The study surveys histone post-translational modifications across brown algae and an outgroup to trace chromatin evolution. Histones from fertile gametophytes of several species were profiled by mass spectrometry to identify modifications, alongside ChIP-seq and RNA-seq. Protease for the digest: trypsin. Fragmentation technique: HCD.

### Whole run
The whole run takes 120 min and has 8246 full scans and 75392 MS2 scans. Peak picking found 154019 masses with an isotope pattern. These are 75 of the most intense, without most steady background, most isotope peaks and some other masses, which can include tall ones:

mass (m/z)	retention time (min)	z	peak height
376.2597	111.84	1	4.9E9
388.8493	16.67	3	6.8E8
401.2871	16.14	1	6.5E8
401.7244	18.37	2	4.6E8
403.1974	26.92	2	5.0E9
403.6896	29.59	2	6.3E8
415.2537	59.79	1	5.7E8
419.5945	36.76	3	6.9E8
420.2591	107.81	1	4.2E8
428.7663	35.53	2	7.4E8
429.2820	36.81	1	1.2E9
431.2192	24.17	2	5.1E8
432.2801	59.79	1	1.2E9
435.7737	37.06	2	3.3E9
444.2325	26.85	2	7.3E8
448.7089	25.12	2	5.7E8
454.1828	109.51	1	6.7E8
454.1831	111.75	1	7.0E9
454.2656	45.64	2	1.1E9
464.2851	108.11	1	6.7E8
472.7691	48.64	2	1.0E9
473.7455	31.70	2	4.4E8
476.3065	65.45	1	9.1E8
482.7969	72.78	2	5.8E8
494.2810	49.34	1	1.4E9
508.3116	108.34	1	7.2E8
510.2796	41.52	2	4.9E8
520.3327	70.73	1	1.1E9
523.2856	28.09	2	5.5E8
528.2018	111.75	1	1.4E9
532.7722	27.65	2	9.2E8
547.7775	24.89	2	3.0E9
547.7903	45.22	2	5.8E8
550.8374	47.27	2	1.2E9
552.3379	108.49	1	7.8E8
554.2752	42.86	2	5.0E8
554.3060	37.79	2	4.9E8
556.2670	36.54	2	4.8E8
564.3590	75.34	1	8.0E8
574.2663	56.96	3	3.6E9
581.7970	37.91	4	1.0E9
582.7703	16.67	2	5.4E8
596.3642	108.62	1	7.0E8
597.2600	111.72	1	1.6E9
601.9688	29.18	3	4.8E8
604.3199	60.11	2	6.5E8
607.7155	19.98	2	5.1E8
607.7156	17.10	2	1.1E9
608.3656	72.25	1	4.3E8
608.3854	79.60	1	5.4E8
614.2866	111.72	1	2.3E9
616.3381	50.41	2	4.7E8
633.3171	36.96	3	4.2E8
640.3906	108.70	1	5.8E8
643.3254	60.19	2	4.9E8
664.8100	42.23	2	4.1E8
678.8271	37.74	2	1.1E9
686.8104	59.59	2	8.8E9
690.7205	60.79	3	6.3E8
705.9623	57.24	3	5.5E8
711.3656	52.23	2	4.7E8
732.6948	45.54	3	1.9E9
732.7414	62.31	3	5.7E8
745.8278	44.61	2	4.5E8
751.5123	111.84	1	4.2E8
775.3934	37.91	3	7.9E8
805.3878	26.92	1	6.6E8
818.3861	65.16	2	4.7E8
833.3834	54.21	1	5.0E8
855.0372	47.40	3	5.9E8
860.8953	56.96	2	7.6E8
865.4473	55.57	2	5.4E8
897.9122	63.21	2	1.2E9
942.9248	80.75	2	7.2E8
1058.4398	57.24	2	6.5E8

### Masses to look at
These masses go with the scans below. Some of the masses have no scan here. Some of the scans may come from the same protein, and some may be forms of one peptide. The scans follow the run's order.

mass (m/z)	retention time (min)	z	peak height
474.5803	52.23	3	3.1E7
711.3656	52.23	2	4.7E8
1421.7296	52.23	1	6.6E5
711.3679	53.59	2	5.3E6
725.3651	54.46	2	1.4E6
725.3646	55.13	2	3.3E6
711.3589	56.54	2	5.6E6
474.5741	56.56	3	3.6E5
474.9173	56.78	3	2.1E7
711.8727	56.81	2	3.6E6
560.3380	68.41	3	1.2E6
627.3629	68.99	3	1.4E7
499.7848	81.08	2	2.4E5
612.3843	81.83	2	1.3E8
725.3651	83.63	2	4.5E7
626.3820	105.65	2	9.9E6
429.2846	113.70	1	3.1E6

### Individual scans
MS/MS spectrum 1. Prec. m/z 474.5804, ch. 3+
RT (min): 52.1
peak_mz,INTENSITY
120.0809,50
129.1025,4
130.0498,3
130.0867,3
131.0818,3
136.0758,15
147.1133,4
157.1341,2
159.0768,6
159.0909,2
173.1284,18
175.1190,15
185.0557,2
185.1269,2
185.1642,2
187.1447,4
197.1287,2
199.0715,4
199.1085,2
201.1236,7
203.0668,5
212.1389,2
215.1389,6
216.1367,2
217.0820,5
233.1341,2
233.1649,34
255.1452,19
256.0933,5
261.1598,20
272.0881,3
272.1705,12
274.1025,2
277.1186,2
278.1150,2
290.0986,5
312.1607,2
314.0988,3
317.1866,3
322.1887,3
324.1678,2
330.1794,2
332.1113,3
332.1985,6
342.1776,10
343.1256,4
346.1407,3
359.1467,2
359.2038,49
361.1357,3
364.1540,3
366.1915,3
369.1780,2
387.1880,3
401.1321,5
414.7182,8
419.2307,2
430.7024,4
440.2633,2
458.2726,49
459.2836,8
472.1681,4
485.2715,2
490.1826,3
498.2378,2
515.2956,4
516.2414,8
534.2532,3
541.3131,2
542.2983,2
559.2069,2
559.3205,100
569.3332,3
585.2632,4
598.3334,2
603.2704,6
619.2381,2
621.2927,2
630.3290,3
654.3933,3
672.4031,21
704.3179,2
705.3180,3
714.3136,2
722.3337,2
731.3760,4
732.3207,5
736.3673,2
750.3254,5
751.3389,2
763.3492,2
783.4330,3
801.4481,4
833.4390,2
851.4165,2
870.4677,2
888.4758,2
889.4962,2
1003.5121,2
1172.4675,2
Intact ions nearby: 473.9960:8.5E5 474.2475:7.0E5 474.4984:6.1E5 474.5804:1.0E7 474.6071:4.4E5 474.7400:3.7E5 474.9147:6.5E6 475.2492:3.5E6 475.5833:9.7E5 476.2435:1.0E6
Peaks accounted for: 175.1190: y1 +R | 272.1705: y2 +P | 359.2038: y3 +S | 458.2726: y4 +V | 559.3205: y5 +T | 672.4031: y6 +I | 801.4481: y7 +E | 888.4758: y8 +S | 1003.5121: y9 +D | 261.1598: b2 +FL | 332.1985: b3 +A | 419.2307: b4 +S | 534.2532: b5 +D | 621.2927: b6 +S | 750.3254: b7 +E | 255.1452: y2-17 | 342.1776: y3-17 | 440.2633: y4-18 | 541.3131: y5-18 | 542.2983: y5-17 | 654.3933: y6-18 | 783.4330: y7-18 | 870.4677: y8-18 | 516.2414: b5-18 | 603.2704: b6-18 | 732.3207: b7-18 | 233.1649: a2 | 722.3337: a7 | 131.0818: internal AS-28 | 157.1341: internal LA-28 | 159.0768: internal AS | 173.1284: internal TV-28 | 185.0557: internal SD-18 | 185.1269: internal LA | 187.1447: internal IT-28 | 197.1287: internal IT-18 | 199.0715: internal SE-18 | 201.1236: internal TV | 203.0668: internal SD | 215.1389: internal IT | 217.0820: internal SE | 256.0933: internal ASD-18 | 272.0881: internal SDS-18 | 274.1025: internal ASD | 290.0986: internal SDS | 314.0988: internal DSE-18 | 332.1113: internal DSE | 361.1357: internal ASDS | 387.1880: internal LASD | 120.0809: immonium F
What it could be:
1. FLASDSEITVSPR - 99%
Protein: Photosystem I reaction center subunit III (psaF, A0A6B7IL34, Scytosiphon promiscuus)

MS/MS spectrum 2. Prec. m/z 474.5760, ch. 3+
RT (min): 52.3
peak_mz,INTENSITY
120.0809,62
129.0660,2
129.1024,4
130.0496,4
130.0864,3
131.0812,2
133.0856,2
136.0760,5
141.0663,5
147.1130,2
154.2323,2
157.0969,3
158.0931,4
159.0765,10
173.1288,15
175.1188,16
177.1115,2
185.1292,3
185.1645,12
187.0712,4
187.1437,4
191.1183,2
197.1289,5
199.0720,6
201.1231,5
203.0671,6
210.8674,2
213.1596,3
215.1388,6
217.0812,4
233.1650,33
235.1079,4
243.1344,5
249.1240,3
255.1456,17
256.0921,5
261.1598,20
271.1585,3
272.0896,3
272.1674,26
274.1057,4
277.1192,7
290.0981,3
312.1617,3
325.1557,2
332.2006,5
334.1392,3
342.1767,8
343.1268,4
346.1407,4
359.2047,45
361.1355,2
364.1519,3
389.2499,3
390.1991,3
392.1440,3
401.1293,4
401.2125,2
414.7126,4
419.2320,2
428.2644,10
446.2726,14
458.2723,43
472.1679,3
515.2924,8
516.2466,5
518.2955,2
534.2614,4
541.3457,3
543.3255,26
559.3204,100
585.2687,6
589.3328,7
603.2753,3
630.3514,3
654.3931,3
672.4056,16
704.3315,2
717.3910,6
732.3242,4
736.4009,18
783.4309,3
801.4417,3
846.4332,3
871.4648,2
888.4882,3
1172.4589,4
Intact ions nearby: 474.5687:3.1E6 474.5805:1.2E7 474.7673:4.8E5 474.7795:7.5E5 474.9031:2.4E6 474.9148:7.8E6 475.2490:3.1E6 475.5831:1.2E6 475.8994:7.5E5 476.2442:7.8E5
Same precursor as scan 1 and at about the same time. The peaks in common include that scan's y1, y2, y3, y4, y5, y6, y7 and y8.
Peaks accounted for: 175.1188: y1 +R | 272.1674: y2 +P | 359.2047: y3 +S | 458.2723: y4 +V | 559.3204: y5 +T | 672.4056: y6 +I | 801.4417: y7 +E | 888.4882: y8 +S | 261.1598: b2 +FL | 332.2006: b3 +A | 419.2320: b4 +S | 534.2614: b5 +D | 158.0931: y1-17 | 255.1456: y2-17 | 342.1767: y3-17 | 271.1585: y5-18^2 | 654.3931: y6-18 | 783.4309: y7-18 | 871.4648: y8-17 | 401.2125: b4-18 | 516.2466: b5-18 | 603.2753: b6-18 | 732.3242: b7-18 | 233.1650: a2 | 131.0812: internal AS-28 | 141.0663: internal AS-18 | 159.0765: internal AS | 173.1288: internal TV-28 | 185.1292: internal LA | 187.1437: internal IT-28 | 197.1289: internal IT-18 | 199.0720: internal SE-18 | 201.1231: internal TV | 203.0671: internal SD | 215.1388: internal IT | 217.0812: internal SE | 243.1344: internal EI | 256.0921: internal ASD-18 | 272.0896: internal SDS-18 | 274.1057: internal ASD | 290.0981: internal SDS | 361.1355: internal ASDS | 120.0809: immonium F
What it could be:
1. FLASDSEITVSPR - 90%
Protein: Photosystem I reaction center subunit III (psaF, A0A6B7IL34, Scytosiphon promiscuus)

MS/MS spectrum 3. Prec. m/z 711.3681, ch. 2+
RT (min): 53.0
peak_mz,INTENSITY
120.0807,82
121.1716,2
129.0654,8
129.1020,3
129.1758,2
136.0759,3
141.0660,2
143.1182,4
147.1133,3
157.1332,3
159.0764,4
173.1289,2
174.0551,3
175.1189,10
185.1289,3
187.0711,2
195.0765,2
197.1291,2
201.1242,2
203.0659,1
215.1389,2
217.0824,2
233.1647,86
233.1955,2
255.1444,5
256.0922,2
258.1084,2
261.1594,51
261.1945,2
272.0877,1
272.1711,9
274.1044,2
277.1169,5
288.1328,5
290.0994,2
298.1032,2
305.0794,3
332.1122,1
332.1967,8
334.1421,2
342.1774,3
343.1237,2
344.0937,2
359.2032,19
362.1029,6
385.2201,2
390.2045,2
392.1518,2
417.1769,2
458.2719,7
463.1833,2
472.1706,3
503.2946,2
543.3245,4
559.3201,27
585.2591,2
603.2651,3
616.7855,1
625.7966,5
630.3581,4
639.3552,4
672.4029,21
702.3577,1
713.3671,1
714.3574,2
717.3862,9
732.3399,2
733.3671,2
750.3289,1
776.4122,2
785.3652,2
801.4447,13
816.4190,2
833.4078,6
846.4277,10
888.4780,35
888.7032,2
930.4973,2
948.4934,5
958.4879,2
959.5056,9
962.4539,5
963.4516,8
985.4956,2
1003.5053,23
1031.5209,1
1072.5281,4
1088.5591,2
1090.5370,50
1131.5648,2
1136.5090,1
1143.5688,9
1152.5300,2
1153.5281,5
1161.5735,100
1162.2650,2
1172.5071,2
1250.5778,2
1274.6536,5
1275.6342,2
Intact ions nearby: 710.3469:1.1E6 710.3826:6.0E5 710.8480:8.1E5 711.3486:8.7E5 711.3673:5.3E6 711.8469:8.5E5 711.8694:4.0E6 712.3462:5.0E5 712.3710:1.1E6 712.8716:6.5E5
The same neutral mass as scan 1, at another charge. Recurring here: that scan's y2, y3, y4, y5, y6, y7, y8 and y9.
Peaks accounted for: 175.1189: y1 +R | 272.1711: y2 +P | 359.2032: y3 +S | 458.2719: y4 +V | 559.3201: y5 +T | 672.4029: y6 +I | 801.4447: y7 +E | 888.4780: y8 +S | 1003.5053: y9 +D | 1090.5370: y10 +S | 1161.5735: y11 +A | 1274.6536: y12 +L | 261.1594: b2 +FL | 332.1967: b3 +A | 750.3289: b7 | 255.1444: y2-17 | 342.1774: y3-17 | 985.4956: y9-18 | 1072.5281: y10-18 | 1143.5688: y11-18 | 233.1647: a2 | 702.3577: parent-18^2 | 141.0660: internal AS-18 | 157.1332: internal LA-28 | 159.0764: internal AS | 173.1289: internal TV-28 | 185.1289: internal LA | 197.1291: internal IT-18 | 201.1242: internal TV | 203.0659: internal SD | 215.1389: internal IT | 217.0824: internal SE | 256.0922: internal ASD-18 | 272.0877: internal SDS-18 | 274.1044: internal ASD | 290.0994: internal SDS | 120.0807: immonium F
What it could be:
1. FLASDSEITVSPR - 99%
Protein: Photosystem I reaction center subunit III (psaF, A0A6B7IL34, Scytosiphon promiscuus)

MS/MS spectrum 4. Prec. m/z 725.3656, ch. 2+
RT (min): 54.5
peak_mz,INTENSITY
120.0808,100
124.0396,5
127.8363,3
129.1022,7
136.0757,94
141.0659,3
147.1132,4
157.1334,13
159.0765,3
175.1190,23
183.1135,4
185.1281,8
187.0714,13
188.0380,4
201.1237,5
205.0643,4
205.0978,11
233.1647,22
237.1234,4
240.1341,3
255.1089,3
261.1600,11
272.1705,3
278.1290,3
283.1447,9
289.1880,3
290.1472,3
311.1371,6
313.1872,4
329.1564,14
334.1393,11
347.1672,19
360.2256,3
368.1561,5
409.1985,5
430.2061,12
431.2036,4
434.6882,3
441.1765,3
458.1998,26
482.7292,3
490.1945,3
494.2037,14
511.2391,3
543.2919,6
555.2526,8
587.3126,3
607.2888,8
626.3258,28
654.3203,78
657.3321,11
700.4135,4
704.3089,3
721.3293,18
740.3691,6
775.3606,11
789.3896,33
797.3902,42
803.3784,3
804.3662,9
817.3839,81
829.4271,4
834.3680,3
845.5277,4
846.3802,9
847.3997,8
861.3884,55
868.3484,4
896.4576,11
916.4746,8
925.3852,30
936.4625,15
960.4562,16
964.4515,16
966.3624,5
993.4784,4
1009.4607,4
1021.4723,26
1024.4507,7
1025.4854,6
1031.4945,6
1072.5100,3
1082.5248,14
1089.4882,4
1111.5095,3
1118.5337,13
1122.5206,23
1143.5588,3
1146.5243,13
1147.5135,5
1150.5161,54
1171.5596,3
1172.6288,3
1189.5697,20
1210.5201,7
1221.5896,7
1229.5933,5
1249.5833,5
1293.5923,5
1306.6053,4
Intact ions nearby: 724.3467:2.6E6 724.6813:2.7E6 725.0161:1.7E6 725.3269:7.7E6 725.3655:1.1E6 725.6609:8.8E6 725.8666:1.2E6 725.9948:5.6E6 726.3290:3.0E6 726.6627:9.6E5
Peaks accounted for: 175.1190: y1 +R | 272.1705: y2 +P | 587.3126: y5 +TVS[+27.9949] | 829.4271: y7 +EI | 916.4746: y8 +S | 1031.4945: y9 +D | 1118.5337: y10 +S | 1189.5697: y11 +A | 261.1600: b2 +FL | 964.4515: b9 | 1171.5596: y11-18 | 233.1647: a2 | 936.4625: a9 | 120.0808: immonium F
What it could be:
1. FLASDSEITVS[+27.9949]PR - 40%
2. FLASDSEIT[+27.9949]VSPR - 35%
Protein: Photosystem I reaction center subunit III (psaF, A0A6B7IL34, Scytosiphon promiscuus), if the peptide is right

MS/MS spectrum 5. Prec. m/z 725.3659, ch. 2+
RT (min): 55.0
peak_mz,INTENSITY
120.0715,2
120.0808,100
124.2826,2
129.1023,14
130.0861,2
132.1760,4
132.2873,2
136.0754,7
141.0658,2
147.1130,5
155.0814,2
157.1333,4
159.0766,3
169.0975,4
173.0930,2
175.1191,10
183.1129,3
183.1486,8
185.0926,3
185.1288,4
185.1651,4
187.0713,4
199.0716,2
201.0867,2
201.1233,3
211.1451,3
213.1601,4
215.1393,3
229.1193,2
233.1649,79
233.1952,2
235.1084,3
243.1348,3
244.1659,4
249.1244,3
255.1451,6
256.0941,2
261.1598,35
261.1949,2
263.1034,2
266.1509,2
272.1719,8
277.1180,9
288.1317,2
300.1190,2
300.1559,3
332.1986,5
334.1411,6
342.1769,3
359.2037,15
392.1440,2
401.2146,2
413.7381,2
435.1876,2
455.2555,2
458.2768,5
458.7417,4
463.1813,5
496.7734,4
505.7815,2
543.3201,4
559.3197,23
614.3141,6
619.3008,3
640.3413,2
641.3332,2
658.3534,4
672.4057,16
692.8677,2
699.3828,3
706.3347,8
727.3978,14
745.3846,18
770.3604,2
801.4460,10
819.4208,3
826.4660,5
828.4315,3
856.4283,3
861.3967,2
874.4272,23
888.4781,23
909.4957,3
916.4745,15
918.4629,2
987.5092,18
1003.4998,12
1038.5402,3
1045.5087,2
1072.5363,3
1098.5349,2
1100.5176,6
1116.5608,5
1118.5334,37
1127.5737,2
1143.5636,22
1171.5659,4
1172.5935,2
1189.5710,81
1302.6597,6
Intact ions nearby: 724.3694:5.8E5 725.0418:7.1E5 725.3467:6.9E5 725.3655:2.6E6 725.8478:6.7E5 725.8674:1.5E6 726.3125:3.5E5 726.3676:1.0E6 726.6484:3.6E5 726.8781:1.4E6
Compared with scan 3, the neutral mass is about 28.00 Da heavier. The peaks in common include scan 3's y2, y3, y4, y5, y6, y7, y8 and y9. Shifted by that mass: scan 3's y10 to 1118.5334, y11 to 1189.5710, y12 to 1302.6597.
Peaks accounted for: 175.1191: y1 +R | 272.1719: y2 +P | 359.2037: y3 +S | 458.2768: y4 +V | 559.3197: y5 +T | 672.4057: y6 +I | 801.4460: y7 +E | 888.4781: y8 +S | 1003.4998: y9 +D | 1118.5334: y10 +S[+27.9949] | 1189.5710: y11 +A | 1302.6597: y12 +L | 261.1598: b2 +FL | 332.1986: b3 +A | 255.1451: y2-17 | 342.1769: y3-17 | 1100.5176: y10-18 | 1171.5659: y11-18 | 233.1649: a2 | 157.1333: internal LA-28 | 159.0766: internal AS[+27.9949]-28 | 183.1129: internal TV-18 | 185.0926: internal SP | 185.1288: internal LA | 187.0713: internal AS[+27.9949] | 201.1233: internal TV | 215.1393: internal IT | 243.1348: internal EI | 300.1559: internal LAS[+27.9949] | 120.0808: immonium F
What it could be:
1. FLAS[+27.9949]DSEITVSPR - 60%
2. FLASDS[+27.9949]EITVSPR - 30%
Protein: Photosystem I reaction center subunit III (psaF, A0A6B7IL34, Scytosiphon promiscuus)

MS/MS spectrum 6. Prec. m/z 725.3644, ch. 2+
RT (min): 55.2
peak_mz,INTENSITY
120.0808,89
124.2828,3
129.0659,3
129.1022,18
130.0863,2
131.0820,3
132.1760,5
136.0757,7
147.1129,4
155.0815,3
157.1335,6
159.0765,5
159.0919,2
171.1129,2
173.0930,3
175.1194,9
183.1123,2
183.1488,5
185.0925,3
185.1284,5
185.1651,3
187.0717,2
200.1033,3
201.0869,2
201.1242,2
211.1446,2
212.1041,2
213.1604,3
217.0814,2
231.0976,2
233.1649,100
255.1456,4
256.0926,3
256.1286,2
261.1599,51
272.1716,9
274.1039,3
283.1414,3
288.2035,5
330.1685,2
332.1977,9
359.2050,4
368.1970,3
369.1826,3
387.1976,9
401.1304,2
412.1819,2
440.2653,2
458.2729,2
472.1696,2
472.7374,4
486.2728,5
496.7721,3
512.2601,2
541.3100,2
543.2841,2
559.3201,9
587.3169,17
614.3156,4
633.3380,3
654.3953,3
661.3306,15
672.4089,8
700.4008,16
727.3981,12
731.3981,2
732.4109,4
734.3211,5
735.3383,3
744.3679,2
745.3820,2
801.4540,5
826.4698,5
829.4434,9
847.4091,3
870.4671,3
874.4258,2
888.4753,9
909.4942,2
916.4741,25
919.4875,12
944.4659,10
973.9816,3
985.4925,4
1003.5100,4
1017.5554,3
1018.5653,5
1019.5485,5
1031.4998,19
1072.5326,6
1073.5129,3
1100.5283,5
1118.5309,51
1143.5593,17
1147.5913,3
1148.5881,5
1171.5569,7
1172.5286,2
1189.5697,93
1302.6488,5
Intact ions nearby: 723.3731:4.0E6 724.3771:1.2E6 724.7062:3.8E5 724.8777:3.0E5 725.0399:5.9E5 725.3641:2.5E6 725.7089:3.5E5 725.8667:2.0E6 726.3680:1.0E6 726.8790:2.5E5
Peaks accounted for: 175.1194: y1 +R | 272.1716: y2 +P | 359.2050: y3 +S | 458.2729: y4 +V | 559.3201: y5 +T | 672.4089: y6 +I | 801.4540: y7 +E | 888.4753: y8 +S | 1003.5100: y9 +D | 1118.5309: y10 +S[+27.9949] | 1189.5697: y11 +A | 1302.6488: y12 +L | 261.1599: b2 +FL | 332.1977: b3 +A | 255.1456: y2-17 | 440.2653: y4-18 | 541.3100: y5-18 | 654.3953: y6-18 | 870.4671: y8-18 | 985.4925: y9-18 | 1100.5283: y10-18 | 1171.5569: y11-18 | 1073.5129: b10-18 | 233.1649: a2 | 157.1335: internal LA-28 | 159.0765: internal AS[+27.9949]-28 | 183.1123: internal TV-18 | 185.0925: internal SP | 185.1284: internal LA | 187.0717: internal AS[+27.9949] | 201.1242: internal TV | 217.0814: internal SE | 330.1685: internal SEI | 120.0808: immonium F
What it could be:
1. FLAS[+27.9949]DSEITVSPR - 35%
2. FLASDSEIT[+27.9949]VSPR - 30%
3. FLASDS[+27.9949]EITVSPR - 20%
4. FLASDSEITVS[+27.9949]PR - 5%
Protein: Photosystem I reaction center subunit III (psaF, A0A6B7IL34, Scytosiphon promiscuus)

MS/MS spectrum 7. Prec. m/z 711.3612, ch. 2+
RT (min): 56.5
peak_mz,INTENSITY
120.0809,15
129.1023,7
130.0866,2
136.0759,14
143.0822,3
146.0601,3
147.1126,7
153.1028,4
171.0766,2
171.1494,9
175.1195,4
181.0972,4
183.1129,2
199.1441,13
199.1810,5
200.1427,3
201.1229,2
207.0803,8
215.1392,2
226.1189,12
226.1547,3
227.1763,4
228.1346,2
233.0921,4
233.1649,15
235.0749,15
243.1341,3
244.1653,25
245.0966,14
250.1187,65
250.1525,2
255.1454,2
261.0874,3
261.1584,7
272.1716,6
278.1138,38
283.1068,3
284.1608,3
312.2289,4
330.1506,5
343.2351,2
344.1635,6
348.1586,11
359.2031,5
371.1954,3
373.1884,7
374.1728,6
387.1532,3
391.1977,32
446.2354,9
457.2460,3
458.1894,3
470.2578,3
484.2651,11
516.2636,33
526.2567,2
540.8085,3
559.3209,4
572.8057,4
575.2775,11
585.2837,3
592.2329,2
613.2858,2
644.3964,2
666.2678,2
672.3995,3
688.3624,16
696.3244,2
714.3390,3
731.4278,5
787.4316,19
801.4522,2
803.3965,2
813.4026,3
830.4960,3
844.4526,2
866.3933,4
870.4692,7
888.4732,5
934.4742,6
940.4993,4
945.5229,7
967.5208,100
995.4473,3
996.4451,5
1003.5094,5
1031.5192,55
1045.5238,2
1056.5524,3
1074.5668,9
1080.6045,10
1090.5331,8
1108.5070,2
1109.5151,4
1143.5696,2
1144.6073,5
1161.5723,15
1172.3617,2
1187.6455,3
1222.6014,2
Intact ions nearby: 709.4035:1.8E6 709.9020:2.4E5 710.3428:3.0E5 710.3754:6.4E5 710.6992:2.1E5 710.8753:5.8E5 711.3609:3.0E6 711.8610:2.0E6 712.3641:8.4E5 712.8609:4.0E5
Same neutral mass as scan 2, at another charge, but 4 min later. Shared peaks include scan 2's b2, y1, y2, y3, y5, y6, y7 and y8.
Peaks accounted for: 175.1195: y1 +R | 272.1716: y2 +P | 359.2031: y3 +S | 559.3209: y5 +TV | 672.3995: y6 +I | 801.4522: y7 +E | 888.4732: y8 +S | 1003.5094: y9 +D | 1090.5331: y10 +S | 1161.5723: y11 +A | 261.1584: b2 +FL | 255.1454: y2-17 | 870.4692: y8-18 | 1143.5696: y11-18 | 1045.5238: b10-18 | 233.1649: a2 | 120.0809: immonium F
What it could be:
1. FLASDSEITVSPR - 90%
Protein: Photosystem I reaction center subunit III (psaF, A0A6B7IL34, Scytosiphon promiscuus)

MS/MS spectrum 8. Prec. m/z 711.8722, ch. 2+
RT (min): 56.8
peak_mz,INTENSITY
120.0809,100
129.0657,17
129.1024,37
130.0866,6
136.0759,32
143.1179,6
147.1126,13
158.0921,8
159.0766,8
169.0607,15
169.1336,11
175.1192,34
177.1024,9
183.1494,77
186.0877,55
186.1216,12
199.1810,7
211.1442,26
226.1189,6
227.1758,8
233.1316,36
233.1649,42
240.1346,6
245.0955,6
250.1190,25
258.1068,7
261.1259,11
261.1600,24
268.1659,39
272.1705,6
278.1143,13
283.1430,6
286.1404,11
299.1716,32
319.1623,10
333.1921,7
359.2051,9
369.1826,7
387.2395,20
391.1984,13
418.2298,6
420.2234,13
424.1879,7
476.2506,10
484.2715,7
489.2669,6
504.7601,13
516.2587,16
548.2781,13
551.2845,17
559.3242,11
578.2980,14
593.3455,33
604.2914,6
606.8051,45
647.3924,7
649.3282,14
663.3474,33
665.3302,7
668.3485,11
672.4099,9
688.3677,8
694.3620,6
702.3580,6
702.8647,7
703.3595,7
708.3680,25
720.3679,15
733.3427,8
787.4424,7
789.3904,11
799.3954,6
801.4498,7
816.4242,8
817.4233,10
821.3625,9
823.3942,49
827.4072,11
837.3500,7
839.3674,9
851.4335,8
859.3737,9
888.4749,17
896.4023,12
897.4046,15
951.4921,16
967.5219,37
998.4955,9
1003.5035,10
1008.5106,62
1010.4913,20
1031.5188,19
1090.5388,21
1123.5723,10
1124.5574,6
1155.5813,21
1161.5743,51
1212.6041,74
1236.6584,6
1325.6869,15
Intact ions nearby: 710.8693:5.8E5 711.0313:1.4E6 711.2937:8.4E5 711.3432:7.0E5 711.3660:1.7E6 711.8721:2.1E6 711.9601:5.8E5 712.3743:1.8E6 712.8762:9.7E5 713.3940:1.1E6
Peaks accounted for: 175.1192: y1 +R | 272.1705: y2 +P | 359.2051: y3 +S | 559.3242: y5 +TV | 672.4099: y6 +I | 801.4498: y7 +E | 888.4749: y8 +S | 1003.5035: y9 +D | 1090.5388: y10 +S | 1161.5743: y11 +A | 261.1600: b2 +FL | 158.0921: y1-17 | 233.1649: a2 | 702.3580: parent-18^2 | 702.8647: parent-17^2 | 120.0809: immonium F
What it could be:
1. FLASDSEITVSPR isolated at M+1 - 98%
Protein: Photosystem I reaction center subunit III (psaF, A0A6B7IL34, Scytosiphon promiscuus)

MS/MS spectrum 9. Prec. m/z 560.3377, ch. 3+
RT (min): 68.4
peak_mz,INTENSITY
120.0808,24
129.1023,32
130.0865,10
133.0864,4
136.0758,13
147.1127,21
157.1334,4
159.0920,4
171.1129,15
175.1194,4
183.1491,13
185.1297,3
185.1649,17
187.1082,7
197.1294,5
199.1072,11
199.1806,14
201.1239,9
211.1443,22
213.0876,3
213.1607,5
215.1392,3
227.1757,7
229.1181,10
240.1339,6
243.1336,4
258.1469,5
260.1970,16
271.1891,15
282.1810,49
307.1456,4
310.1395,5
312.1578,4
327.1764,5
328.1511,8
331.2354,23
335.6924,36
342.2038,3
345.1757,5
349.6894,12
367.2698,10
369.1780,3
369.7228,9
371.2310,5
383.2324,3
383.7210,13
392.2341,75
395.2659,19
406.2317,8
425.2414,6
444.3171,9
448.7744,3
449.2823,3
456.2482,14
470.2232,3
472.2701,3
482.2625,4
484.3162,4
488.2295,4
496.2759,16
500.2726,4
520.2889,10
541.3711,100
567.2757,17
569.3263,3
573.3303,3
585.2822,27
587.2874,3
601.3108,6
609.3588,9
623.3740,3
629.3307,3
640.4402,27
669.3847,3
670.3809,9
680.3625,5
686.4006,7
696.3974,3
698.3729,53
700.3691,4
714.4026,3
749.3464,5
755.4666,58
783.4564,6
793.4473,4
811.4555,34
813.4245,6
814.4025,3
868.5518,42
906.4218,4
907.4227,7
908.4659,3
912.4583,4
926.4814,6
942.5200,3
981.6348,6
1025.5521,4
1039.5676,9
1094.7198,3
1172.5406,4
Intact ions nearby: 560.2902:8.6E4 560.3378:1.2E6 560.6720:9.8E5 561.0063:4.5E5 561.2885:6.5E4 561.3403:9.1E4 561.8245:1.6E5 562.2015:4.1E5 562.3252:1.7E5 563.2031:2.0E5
Peaks accounted for: 147.1127: y1 +K | 260.1970: y2 +L | 331.2354: y3 +A | 444.3171: y4 +L | 541.3711: y5 +P | 271.1891: y5^2 | 640.4402: y6 +V | 755.4666: y7 +D | 868.5518: y8 +I | 981.6348: y9 +I | 1094.7198: y10 +I | 199.1072: b2 +PT | 328.1511: b3 +E | 456.2482: b4 +K | 585.2822: b5 +E | 698.3729: b6 +I | 349.6894: b6^2 | 811.4555: b7 +I | 406.2317: b7^2 | 1039.5676: b9 +ID | 520.2889: b9^2 | 129.1023: y1-18 | 130.0865: y1-17 | 369.7228: y7-17^2 | 310.1395: b3-18 | 567.2757: b5-18 | 680.3625: b6-18 | 793.4473: b7-18 | 171.1129: a2 | 670.3809: a6 | 783.4564: a7 | 157.1334: internal LA-28 | 183.1491: internal PL-28 | 185.1297: internal LA | 197.1294: internal VP | 199.1806: internal II-28 | 201.1239: internal ID-28 | 211.1443: internal PL | 215.1392: internal EI-28 | 227.1757: internal II | 229.1181: internal ID | 240.1339: internal EK-18 | 243.1336: internal EI | 258.1469: internal EK | 282.1810: internal PLA | 312.1578: internal DVP | 342.2038: internal IID | 371.2310: internal KEI | 395.2659: internal PLAL | 425.2414: internal IDVP | 484.3162: internal KEII | 500.2726: internal EKEI
What it could be:
1. PTEKEIIIDVPLALK - 80%
2. PTEKEIILDVPLALK - 20%
Protein: Photosystem I reaction center subunit III (psaF, A0A6B7IL34, Scytosiphon promiscuus)

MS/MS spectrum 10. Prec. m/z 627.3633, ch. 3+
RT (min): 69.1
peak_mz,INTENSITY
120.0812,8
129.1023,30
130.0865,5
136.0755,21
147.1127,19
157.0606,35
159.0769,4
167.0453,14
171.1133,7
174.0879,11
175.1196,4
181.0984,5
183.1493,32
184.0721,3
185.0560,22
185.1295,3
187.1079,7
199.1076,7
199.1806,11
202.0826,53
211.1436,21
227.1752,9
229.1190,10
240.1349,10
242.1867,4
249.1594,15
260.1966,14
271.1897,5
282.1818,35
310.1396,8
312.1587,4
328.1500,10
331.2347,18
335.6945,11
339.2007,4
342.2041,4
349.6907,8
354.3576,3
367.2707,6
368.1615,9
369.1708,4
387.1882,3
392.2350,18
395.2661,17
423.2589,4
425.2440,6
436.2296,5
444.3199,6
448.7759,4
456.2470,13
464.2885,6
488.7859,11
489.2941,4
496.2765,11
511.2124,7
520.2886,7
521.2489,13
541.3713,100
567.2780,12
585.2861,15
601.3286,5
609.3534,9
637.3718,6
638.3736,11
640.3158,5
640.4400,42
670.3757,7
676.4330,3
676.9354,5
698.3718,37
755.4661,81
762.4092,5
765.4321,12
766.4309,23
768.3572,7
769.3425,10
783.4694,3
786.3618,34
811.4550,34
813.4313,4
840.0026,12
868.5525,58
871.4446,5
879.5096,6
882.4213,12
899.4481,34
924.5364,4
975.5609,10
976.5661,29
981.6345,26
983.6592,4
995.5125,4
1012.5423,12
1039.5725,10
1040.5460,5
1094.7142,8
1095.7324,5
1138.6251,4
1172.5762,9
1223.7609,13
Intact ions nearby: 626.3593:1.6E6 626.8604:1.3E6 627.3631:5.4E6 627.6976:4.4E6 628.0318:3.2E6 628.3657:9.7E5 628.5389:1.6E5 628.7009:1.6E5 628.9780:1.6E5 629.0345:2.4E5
Peaks accounted for: 147.1127: y1 +K | 260.1966: y2 +L | 331.2347: y3 +A | 444.3199: y4 +L | 541.3713: y5 +P | 271.1897: y5^2 | 640.4400: y6 +V | 755.4661: y7 +D | 868.5525: y8 +I | 981.6345: y9 +I | 1094.7142: y10 +I | 1223.7609: y11 +E | 676.4330: y12^2 +K | 840.0026: y15^2 +PTE | 202.0826: b2 +SN | 786.3618: b7 | 899.4481: b8 +I | 129.1023: y1-18 | 130.0865: y1-17 | 242.1867: y2-18 | 184.0721: b2-18 | 185.0560: b2-17 | 511.2124: b5-18 | 768.3572: b7-18 | 769.3425: b7-17 | 882.4213: b8-17 | 995.5125: b9-17 | 174.0879: a2 | 171.1133: internal PT-28 | 181.0984: internal PT-18 | 183.1493: internal PL-28 | 185.1295: internal LA | 199.1076: internal PT | 199.1806: internal II-28 | 211.1436: internal PL | 227.1752: internal II | 229.1190: internal ID | 282.1818: internal PLA | 310.1396: internal PTE-18 | 328.1500: internal PTE | 342.2041: internal IID | 387.1882: internal EKE | 395.2661: internal PLAL | 456.2470: internal PTEK | 585.2861: internal PTEKE | 698.3718: internal PTEKEI | 676.9354: y12^2 iso1
What it could be:
1. SNPTEKEIIIDVPLALK - 80%
2. SNPTEKEIILDVPLALK - 20%
Protein: Photosystem I reaction center subunit III (psaF, A0A6B7IL34, Scytosiphon promiscuus)

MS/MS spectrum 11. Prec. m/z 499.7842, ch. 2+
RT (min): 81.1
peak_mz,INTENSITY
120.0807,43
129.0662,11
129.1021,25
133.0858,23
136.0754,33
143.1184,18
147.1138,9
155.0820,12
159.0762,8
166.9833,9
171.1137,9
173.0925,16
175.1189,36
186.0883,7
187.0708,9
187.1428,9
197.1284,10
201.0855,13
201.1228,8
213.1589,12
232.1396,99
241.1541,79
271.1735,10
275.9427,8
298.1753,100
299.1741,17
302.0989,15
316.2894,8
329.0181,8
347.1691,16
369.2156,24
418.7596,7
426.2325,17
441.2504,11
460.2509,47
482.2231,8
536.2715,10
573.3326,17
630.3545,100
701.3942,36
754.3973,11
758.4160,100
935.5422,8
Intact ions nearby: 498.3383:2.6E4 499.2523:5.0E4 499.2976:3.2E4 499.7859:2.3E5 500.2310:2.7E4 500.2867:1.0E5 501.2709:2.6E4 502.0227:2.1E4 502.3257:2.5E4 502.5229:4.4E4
Peaks accounted for: 175.1189: y1 +R | 460.2509: y4 +GVE | 573.3326: y5 +I | 630.3545: y6 +G | 758.4160: y7 +Q | 241.1541: b2 +[+27.9949]-VL | 369.2156: b3 +Q | 426.2325: b4 +G | 213.1589: a2 | 143.1184: internal GI-28 | 171.1137: internal GI | 186.0883: internal QG
What it could be:
1. [+27.9949]-VLQGIGVER - 85%
Protein: Large ribosomal subunit protein bL19c (rpl19, A0A7S6UA05, Schizocladia ischiensis)

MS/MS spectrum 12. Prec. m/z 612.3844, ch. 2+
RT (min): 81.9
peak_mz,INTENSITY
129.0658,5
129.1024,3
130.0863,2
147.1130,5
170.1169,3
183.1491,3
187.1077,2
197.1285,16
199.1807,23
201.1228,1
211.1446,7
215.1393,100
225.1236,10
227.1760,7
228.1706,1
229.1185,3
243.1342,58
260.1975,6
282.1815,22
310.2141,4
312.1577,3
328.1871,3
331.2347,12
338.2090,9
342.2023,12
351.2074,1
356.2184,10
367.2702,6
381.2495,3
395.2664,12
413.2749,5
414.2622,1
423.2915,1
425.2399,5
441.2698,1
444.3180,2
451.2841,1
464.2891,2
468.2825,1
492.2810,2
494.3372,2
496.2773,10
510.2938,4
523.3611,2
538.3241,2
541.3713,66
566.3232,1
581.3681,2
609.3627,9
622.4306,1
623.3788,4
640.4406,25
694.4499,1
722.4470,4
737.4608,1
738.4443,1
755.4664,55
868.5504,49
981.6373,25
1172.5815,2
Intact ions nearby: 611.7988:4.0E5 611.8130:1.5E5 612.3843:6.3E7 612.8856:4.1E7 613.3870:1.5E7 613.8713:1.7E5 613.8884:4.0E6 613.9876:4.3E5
Peaks accounted for: 147.1130: y1 +K | 260.1975: y2 +L | 331.2347: y3 +A | 444.3180: y4 +L | 541.3713: y5 +P | 640.4406: y6 +V | 755.4664: y7 +D | 868.5504: y8 +L | 981.6373: y9 +I | 243.1342: b2 +EI | 356.2184: b3 +I | 129.1024: y1-18 | 130.0863: y1-17 | 737.4608: y7-18 | 738.4443: y7-17 | 225.1236: b2-18 | 338.2090: b3-18 | 566.3232: b5-18 | 215.1393: a2 | 183.1491: internal PL-28 | 197.1285: internal VP | 199.1807: internal II-28 | 201.1228: internal LD-28 | 211.1446: internal PL | 227.1760: internal II | 229.1185: internal LD | 282.1815: internal PLA | 310.2141: internal VPL | 312.1577: internal DVP | 328.1871: internal LDV | 342.2023: internal ILD | 381.2495: internal VPLA | 395.2664: internal PLAL | 425.2399: internal LDVP | 441.2698: internal ILDV
What it could be:
1. EIILDVPLALK - 80%
2. EIIIDVPLALK - 15%
Protein: Photosystem I reaction center subunit III (psaF, A0A6B7IL34, Scytosiphon promiscuus)

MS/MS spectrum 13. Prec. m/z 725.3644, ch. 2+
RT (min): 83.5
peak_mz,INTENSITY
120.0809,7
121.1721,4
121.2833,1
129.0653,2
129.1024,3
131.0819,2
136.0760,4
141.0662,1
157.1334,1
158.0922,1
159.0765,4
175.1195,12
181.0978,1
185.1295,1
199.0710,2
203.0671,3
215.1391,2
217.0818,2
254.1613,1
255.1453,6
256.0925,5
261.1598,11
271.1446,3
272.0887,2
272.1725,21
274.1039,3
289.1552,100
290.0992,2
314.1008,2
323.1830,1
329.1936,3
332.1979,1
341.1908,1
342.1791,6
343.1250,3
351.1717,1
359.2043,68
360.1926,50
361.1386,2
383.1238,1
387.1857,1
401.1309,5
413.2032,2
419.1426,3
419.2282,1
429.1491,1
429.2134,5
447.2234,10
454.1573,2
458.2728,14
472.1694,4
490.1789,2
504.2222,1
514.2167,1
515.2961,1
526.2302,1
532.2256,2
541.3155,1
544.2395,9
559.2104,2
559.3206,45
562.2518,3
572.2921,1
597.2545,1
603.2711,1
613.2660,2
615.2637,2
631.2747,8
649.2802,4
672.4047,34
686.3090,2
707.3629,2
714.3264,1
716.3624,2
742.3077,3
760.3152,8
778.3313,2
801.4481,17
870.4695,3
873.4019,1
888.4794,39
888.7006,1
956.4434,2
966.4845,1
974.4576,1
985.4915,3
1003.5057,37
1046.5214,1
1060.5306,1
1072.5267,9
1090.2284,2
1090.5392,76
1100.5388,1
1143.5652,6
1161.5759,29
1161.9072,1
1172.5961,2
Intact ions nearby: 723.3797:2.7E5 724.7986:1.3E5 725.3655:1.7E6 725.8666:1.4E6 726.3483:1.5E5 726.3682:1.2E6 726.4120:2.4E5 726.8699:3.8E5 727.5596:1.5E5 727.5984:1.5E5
Relative to scan 3, the neutral mass is about 27.99 Da heavier. Recurring here: that scan's y4, y5, y6, y7, y8, y9, y10 and y11. Shifted by that mass: scan 3's b2 to 289.1552, b3 to 360.1926, b7 to 778.3313.
Peaks accounted for: 175.1195: y1 +R | 272.1725: y2 +P | 359.2043: y3 +S | 458.2728: y4 +V | 559.3206: y5 +T | 672.4047: y6 +I | 801.4481: y7 +E | 888.4794: y8 +S | 1003.5057: y9 +D | 1090.5392: y10 +S | 1161.5759: y11 +A | 289.1552: b2 +[+27.9949]-FL | 360.1926: b3 +A | 447.2234: b4 +S | 562.2518: b5 +D | 649.2802: b6 +S | 778.3313: b7 +E | 158.0922: y1-17 | 254.1613: y2-18 | 255.1453: y2-17 | 341.1908: y3-18 | 541.3155: y5-18 | 870.4695: y8-18 | 985.4915: y9-18 | 1072.5267: y10-18 | 1143.5652: y11-18 | 572.2921: y11-18^2 | 271.1446: b2-18 | 342.1791: b3-18 | 429.2134: b4-18 | 544.2395: b5-18 | 631.2747: b6-18 | 760.3152: b7-18 | 873.4019: b8-18 | 261.1598: a2 | 332.1979: a3 | 419.2282: a4 | 716.3624: parent-18^2 | 131.0819: internal AS-28 | 141.0662: internal AS-18 | 157.1334: internal LA-28 | 159.0765: internal AS | 185.1295: internal LA | 199.0710: internal SE-18 | 203.0671: internal SD | 215.1391: internal IT | 217.0818: internal SE | 256.0925: internal ASD-18 | 272.0887: internal SDS-18 | 274.1039: internal ASD | 290.0992: internal SDS | 361.1386: internal ASDS | 387.1857: internal LASD | 419.1426: internal SDSE | 120.0809: immonium F
What it could be:
1. [+27.9949]-FLASDSEITVSPR - 75%
Protein: Photosystem I reaction center subunit III (psaF, A0A6B7IL34, Scytosiphon promiscuus), if the peptide is right

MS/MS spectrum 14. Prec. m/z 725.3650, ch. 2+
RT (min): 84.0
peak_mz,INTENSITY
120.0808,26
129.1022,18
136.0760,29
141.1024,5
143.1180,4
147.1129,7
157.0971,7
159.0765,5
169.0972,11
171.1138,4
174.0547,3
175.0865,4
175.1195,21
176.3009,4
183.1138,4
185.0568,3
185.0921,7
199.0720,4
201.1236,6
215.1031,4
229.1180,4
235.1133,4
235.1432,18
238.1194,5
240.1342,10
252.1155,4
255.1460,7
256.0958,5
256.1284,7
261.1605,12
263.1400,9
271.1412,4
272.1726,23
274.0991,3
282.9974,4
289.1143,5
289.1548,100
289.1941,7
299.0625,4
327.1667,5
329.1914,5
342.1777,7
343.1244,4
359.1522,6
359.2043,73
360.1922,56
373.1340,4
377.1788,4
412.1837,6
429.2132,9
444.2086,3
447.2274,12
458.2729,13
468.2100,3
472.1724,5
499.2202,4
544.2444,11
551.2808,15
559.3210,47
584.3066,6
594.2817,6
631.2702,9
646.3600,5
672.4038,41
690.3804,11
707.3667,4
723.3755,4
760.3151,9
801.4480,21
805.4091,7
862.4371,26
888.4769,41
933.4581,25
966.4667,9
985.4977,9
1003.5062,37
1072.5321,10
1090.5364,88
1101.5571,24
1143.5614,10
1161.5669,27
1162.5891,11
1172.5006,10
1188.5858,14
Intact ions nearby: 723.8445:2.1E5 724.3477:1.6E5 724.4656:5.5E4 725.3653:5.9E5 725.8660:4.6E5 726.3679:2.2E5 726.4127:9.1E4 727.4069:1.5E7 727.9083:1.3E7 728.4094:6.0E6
Relative to scan 3, this peptide measures about 27.99 Da heavier. The peaks in common include scan 3's y4, y5, y6, y7, y8, y9, y10 and y11. Moved by the same mass: scan 3's b2 to 289.1548, b3 to 360.1922.
Peaks accounted for: 175.1195: y1 +R | 272.1726: y2 +P | 359.2043: y3 +S | 458.2729: y4 +V | 559.3210: y5 +T | 672.4038: y6 +I | 801.4480: y7 +E | 888.4769: y8 +S | 1003.5062: y9 +D | 1090.5364: y10 +S | 1161.5669: y11 +A | 289.1548: b2 +[+27.9949]-FL | 360.1922: b3 +A | 447.2274: b4 +S | 255.1460: y2-17 | 985.4977: y9-18 | 1072.5321: y10-18 | 1143.5614: y11-18 | 271.1412: b2-18 | 342.1777: b3-18 | 429.2132: b4-18 | 544.2444: b5-18 | 631.2702: b6-18 | 760.3151: b7-18 | 261.1605: a2 | 157.0971: internal SP-28 | 159.0765: internal AS | 183.1138: internal TV-18 | 185.0921: internal SP | 201.1236: internal TV | 120.0808: immonium F
What it could be:
1. [+27.9949]-FLASDSEITVSPR - 80%
Protein: Photosystem I reaction center subunit III (psaF, A0A6B7IL34, Scytosiphon promiscuus), if the peptide is right

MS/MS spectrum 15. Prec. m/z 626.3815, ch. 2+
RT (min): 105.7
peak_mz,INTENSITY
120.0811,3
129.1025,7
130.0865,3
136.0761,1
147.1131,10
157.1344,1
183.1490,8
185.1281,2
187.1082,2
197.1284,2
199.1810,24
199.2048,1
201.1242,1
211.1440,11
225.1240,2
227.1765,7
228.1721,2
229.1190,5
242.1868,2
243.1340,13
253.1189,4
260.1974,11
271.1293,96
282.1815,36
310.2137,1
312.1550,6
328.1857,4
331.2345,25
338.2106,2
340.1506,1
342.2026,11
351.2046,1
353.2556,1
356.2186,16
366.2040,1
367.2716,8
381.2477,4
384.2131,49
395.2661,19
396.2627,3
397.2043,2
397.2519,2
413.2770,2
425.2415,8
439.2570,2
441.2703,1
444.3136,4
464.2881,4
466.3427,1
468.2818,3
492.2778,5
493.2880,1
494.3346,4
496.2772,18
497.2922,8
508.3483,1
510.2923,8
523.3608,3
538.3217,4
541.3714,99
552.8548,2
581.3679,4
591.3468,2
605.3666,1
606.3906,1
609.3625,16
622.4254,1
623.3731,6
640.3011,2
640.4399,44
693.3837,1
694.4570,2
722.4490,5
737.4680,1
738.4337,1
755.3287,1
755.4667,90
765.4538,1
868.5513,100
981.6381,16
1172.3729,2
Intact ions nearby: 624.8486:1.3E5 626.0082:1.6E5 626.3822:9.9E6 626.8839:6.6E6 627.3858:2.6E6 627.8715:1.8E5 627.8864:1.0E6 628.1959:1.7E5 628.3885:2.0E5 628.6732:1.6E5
Peaks accounted for: 147.1131: y1 +K | 260.1974: y2 +L | 331.2345: y3 +A | 444.3136: y4 +L | 541.3714: y5 +P | 640.4399: y6 +V | 755.4667: y7 +D | 868.5513: y8 +I | 981.6381: y9 +I | 271.1293: b2 +[+27.9949]-EI | 384.2131: b3 +I | 497.2922: b4 +I | 129.1025: y1-18 | 130.0865: y1-17 | 242.1868: y2-18 | 738.4337: y7-17 | 253.1189: b2-18 | 366.2040: b3-18 | 693.3837: b6-18 | 243.1340: a2 | 356.2186: a3 | 157.1344: internal LA-28 | 183.1490: internal PL-28 | 185.1281: internal LA | 197.1284: internal VP | 199.1810: internal II-28 | 201.1242: internal ID-28 | 211.1440: internal PL | 227.1765: internal II | 229.1190: internal ID | 282.1815: internal PLA | 310.2137: internal VPL | 312.1550: internal DVP | 328.1857: internal IDV | 342.2026: internal IID | 381.2477: internal VPLA | 395.2661: internal PLAL | 425.2415: internal IDVP | 441.2703: internal IIDV
What it could be:
1. [+27.9949]-EIIIDVPLALK - 75%
2. [+27.9949]-EIILDVPLALK - 15%
Protein: Photosystem I reaction center subunit III (psaF, A0A6B7IL34, Scytosiphon promiscuus)

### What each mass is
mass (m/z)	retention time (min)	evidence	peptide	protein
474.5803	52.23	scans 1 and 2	FLASDSEITVSPR	psaF
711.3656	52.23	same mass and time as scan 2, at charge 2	FLASDSEITVSPR	psaF
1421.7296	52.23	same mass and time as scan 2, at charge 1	FLASDSEITVSPR	psaF
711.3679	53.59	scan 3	FLASDSEITVSPR	psaF
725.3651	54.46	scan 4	FLASDSEITVS[+27.9949]PR (only a guess)	psaF, if the peptide is right
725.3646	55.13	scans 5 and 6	FLAS[+27.9949]DSEITVSPR (site uncertain)	psaF
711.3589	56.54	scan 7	FLASDSEITVSPR	psaF
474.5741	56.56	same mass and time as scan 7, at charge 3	FLASDSEITVSPR	psaF
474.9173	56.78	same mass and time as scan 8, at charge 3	FLASDSEITVSPR isolated at M+1	psaF
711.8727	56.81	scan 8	FLASDSEITVSPR isolated at M+1	psaF
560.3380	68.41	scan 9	PTEKEIIIDVPLALK (I or L uncertain)	psaF
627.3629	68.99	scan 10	SNPTEKEIIIDVPLALK (I or L uncertain)	psaF
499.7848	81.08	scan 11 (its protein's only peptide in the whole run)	[+27.9949]-VLQGIGVER	rpl19 (rests on one peptide)
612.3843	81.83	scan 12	EIILDVPLALK (I or L uncertain)	psaF
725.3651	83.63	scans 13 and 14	[+27.9949]-FLASDSEITVSPR (uncertain)	psaF, if the peptide is right
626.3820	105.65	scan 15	[+27.9949]-EIIIDVPLALK (I or L uncertain)	psaF
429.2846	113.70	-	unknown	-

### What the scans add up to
- Scans 1, 2, 3, 5, 6, 7, 8, 9, 10, 12 and 15: 5 peptides of Photosystem I reaction center subunit III (psaF, A0A6B7IL34, Scytosiphon promiscuus). These scans cover residues 135-151 and 172-184 of its 184 residues. Scans 4, 13 and 14 may belong here too.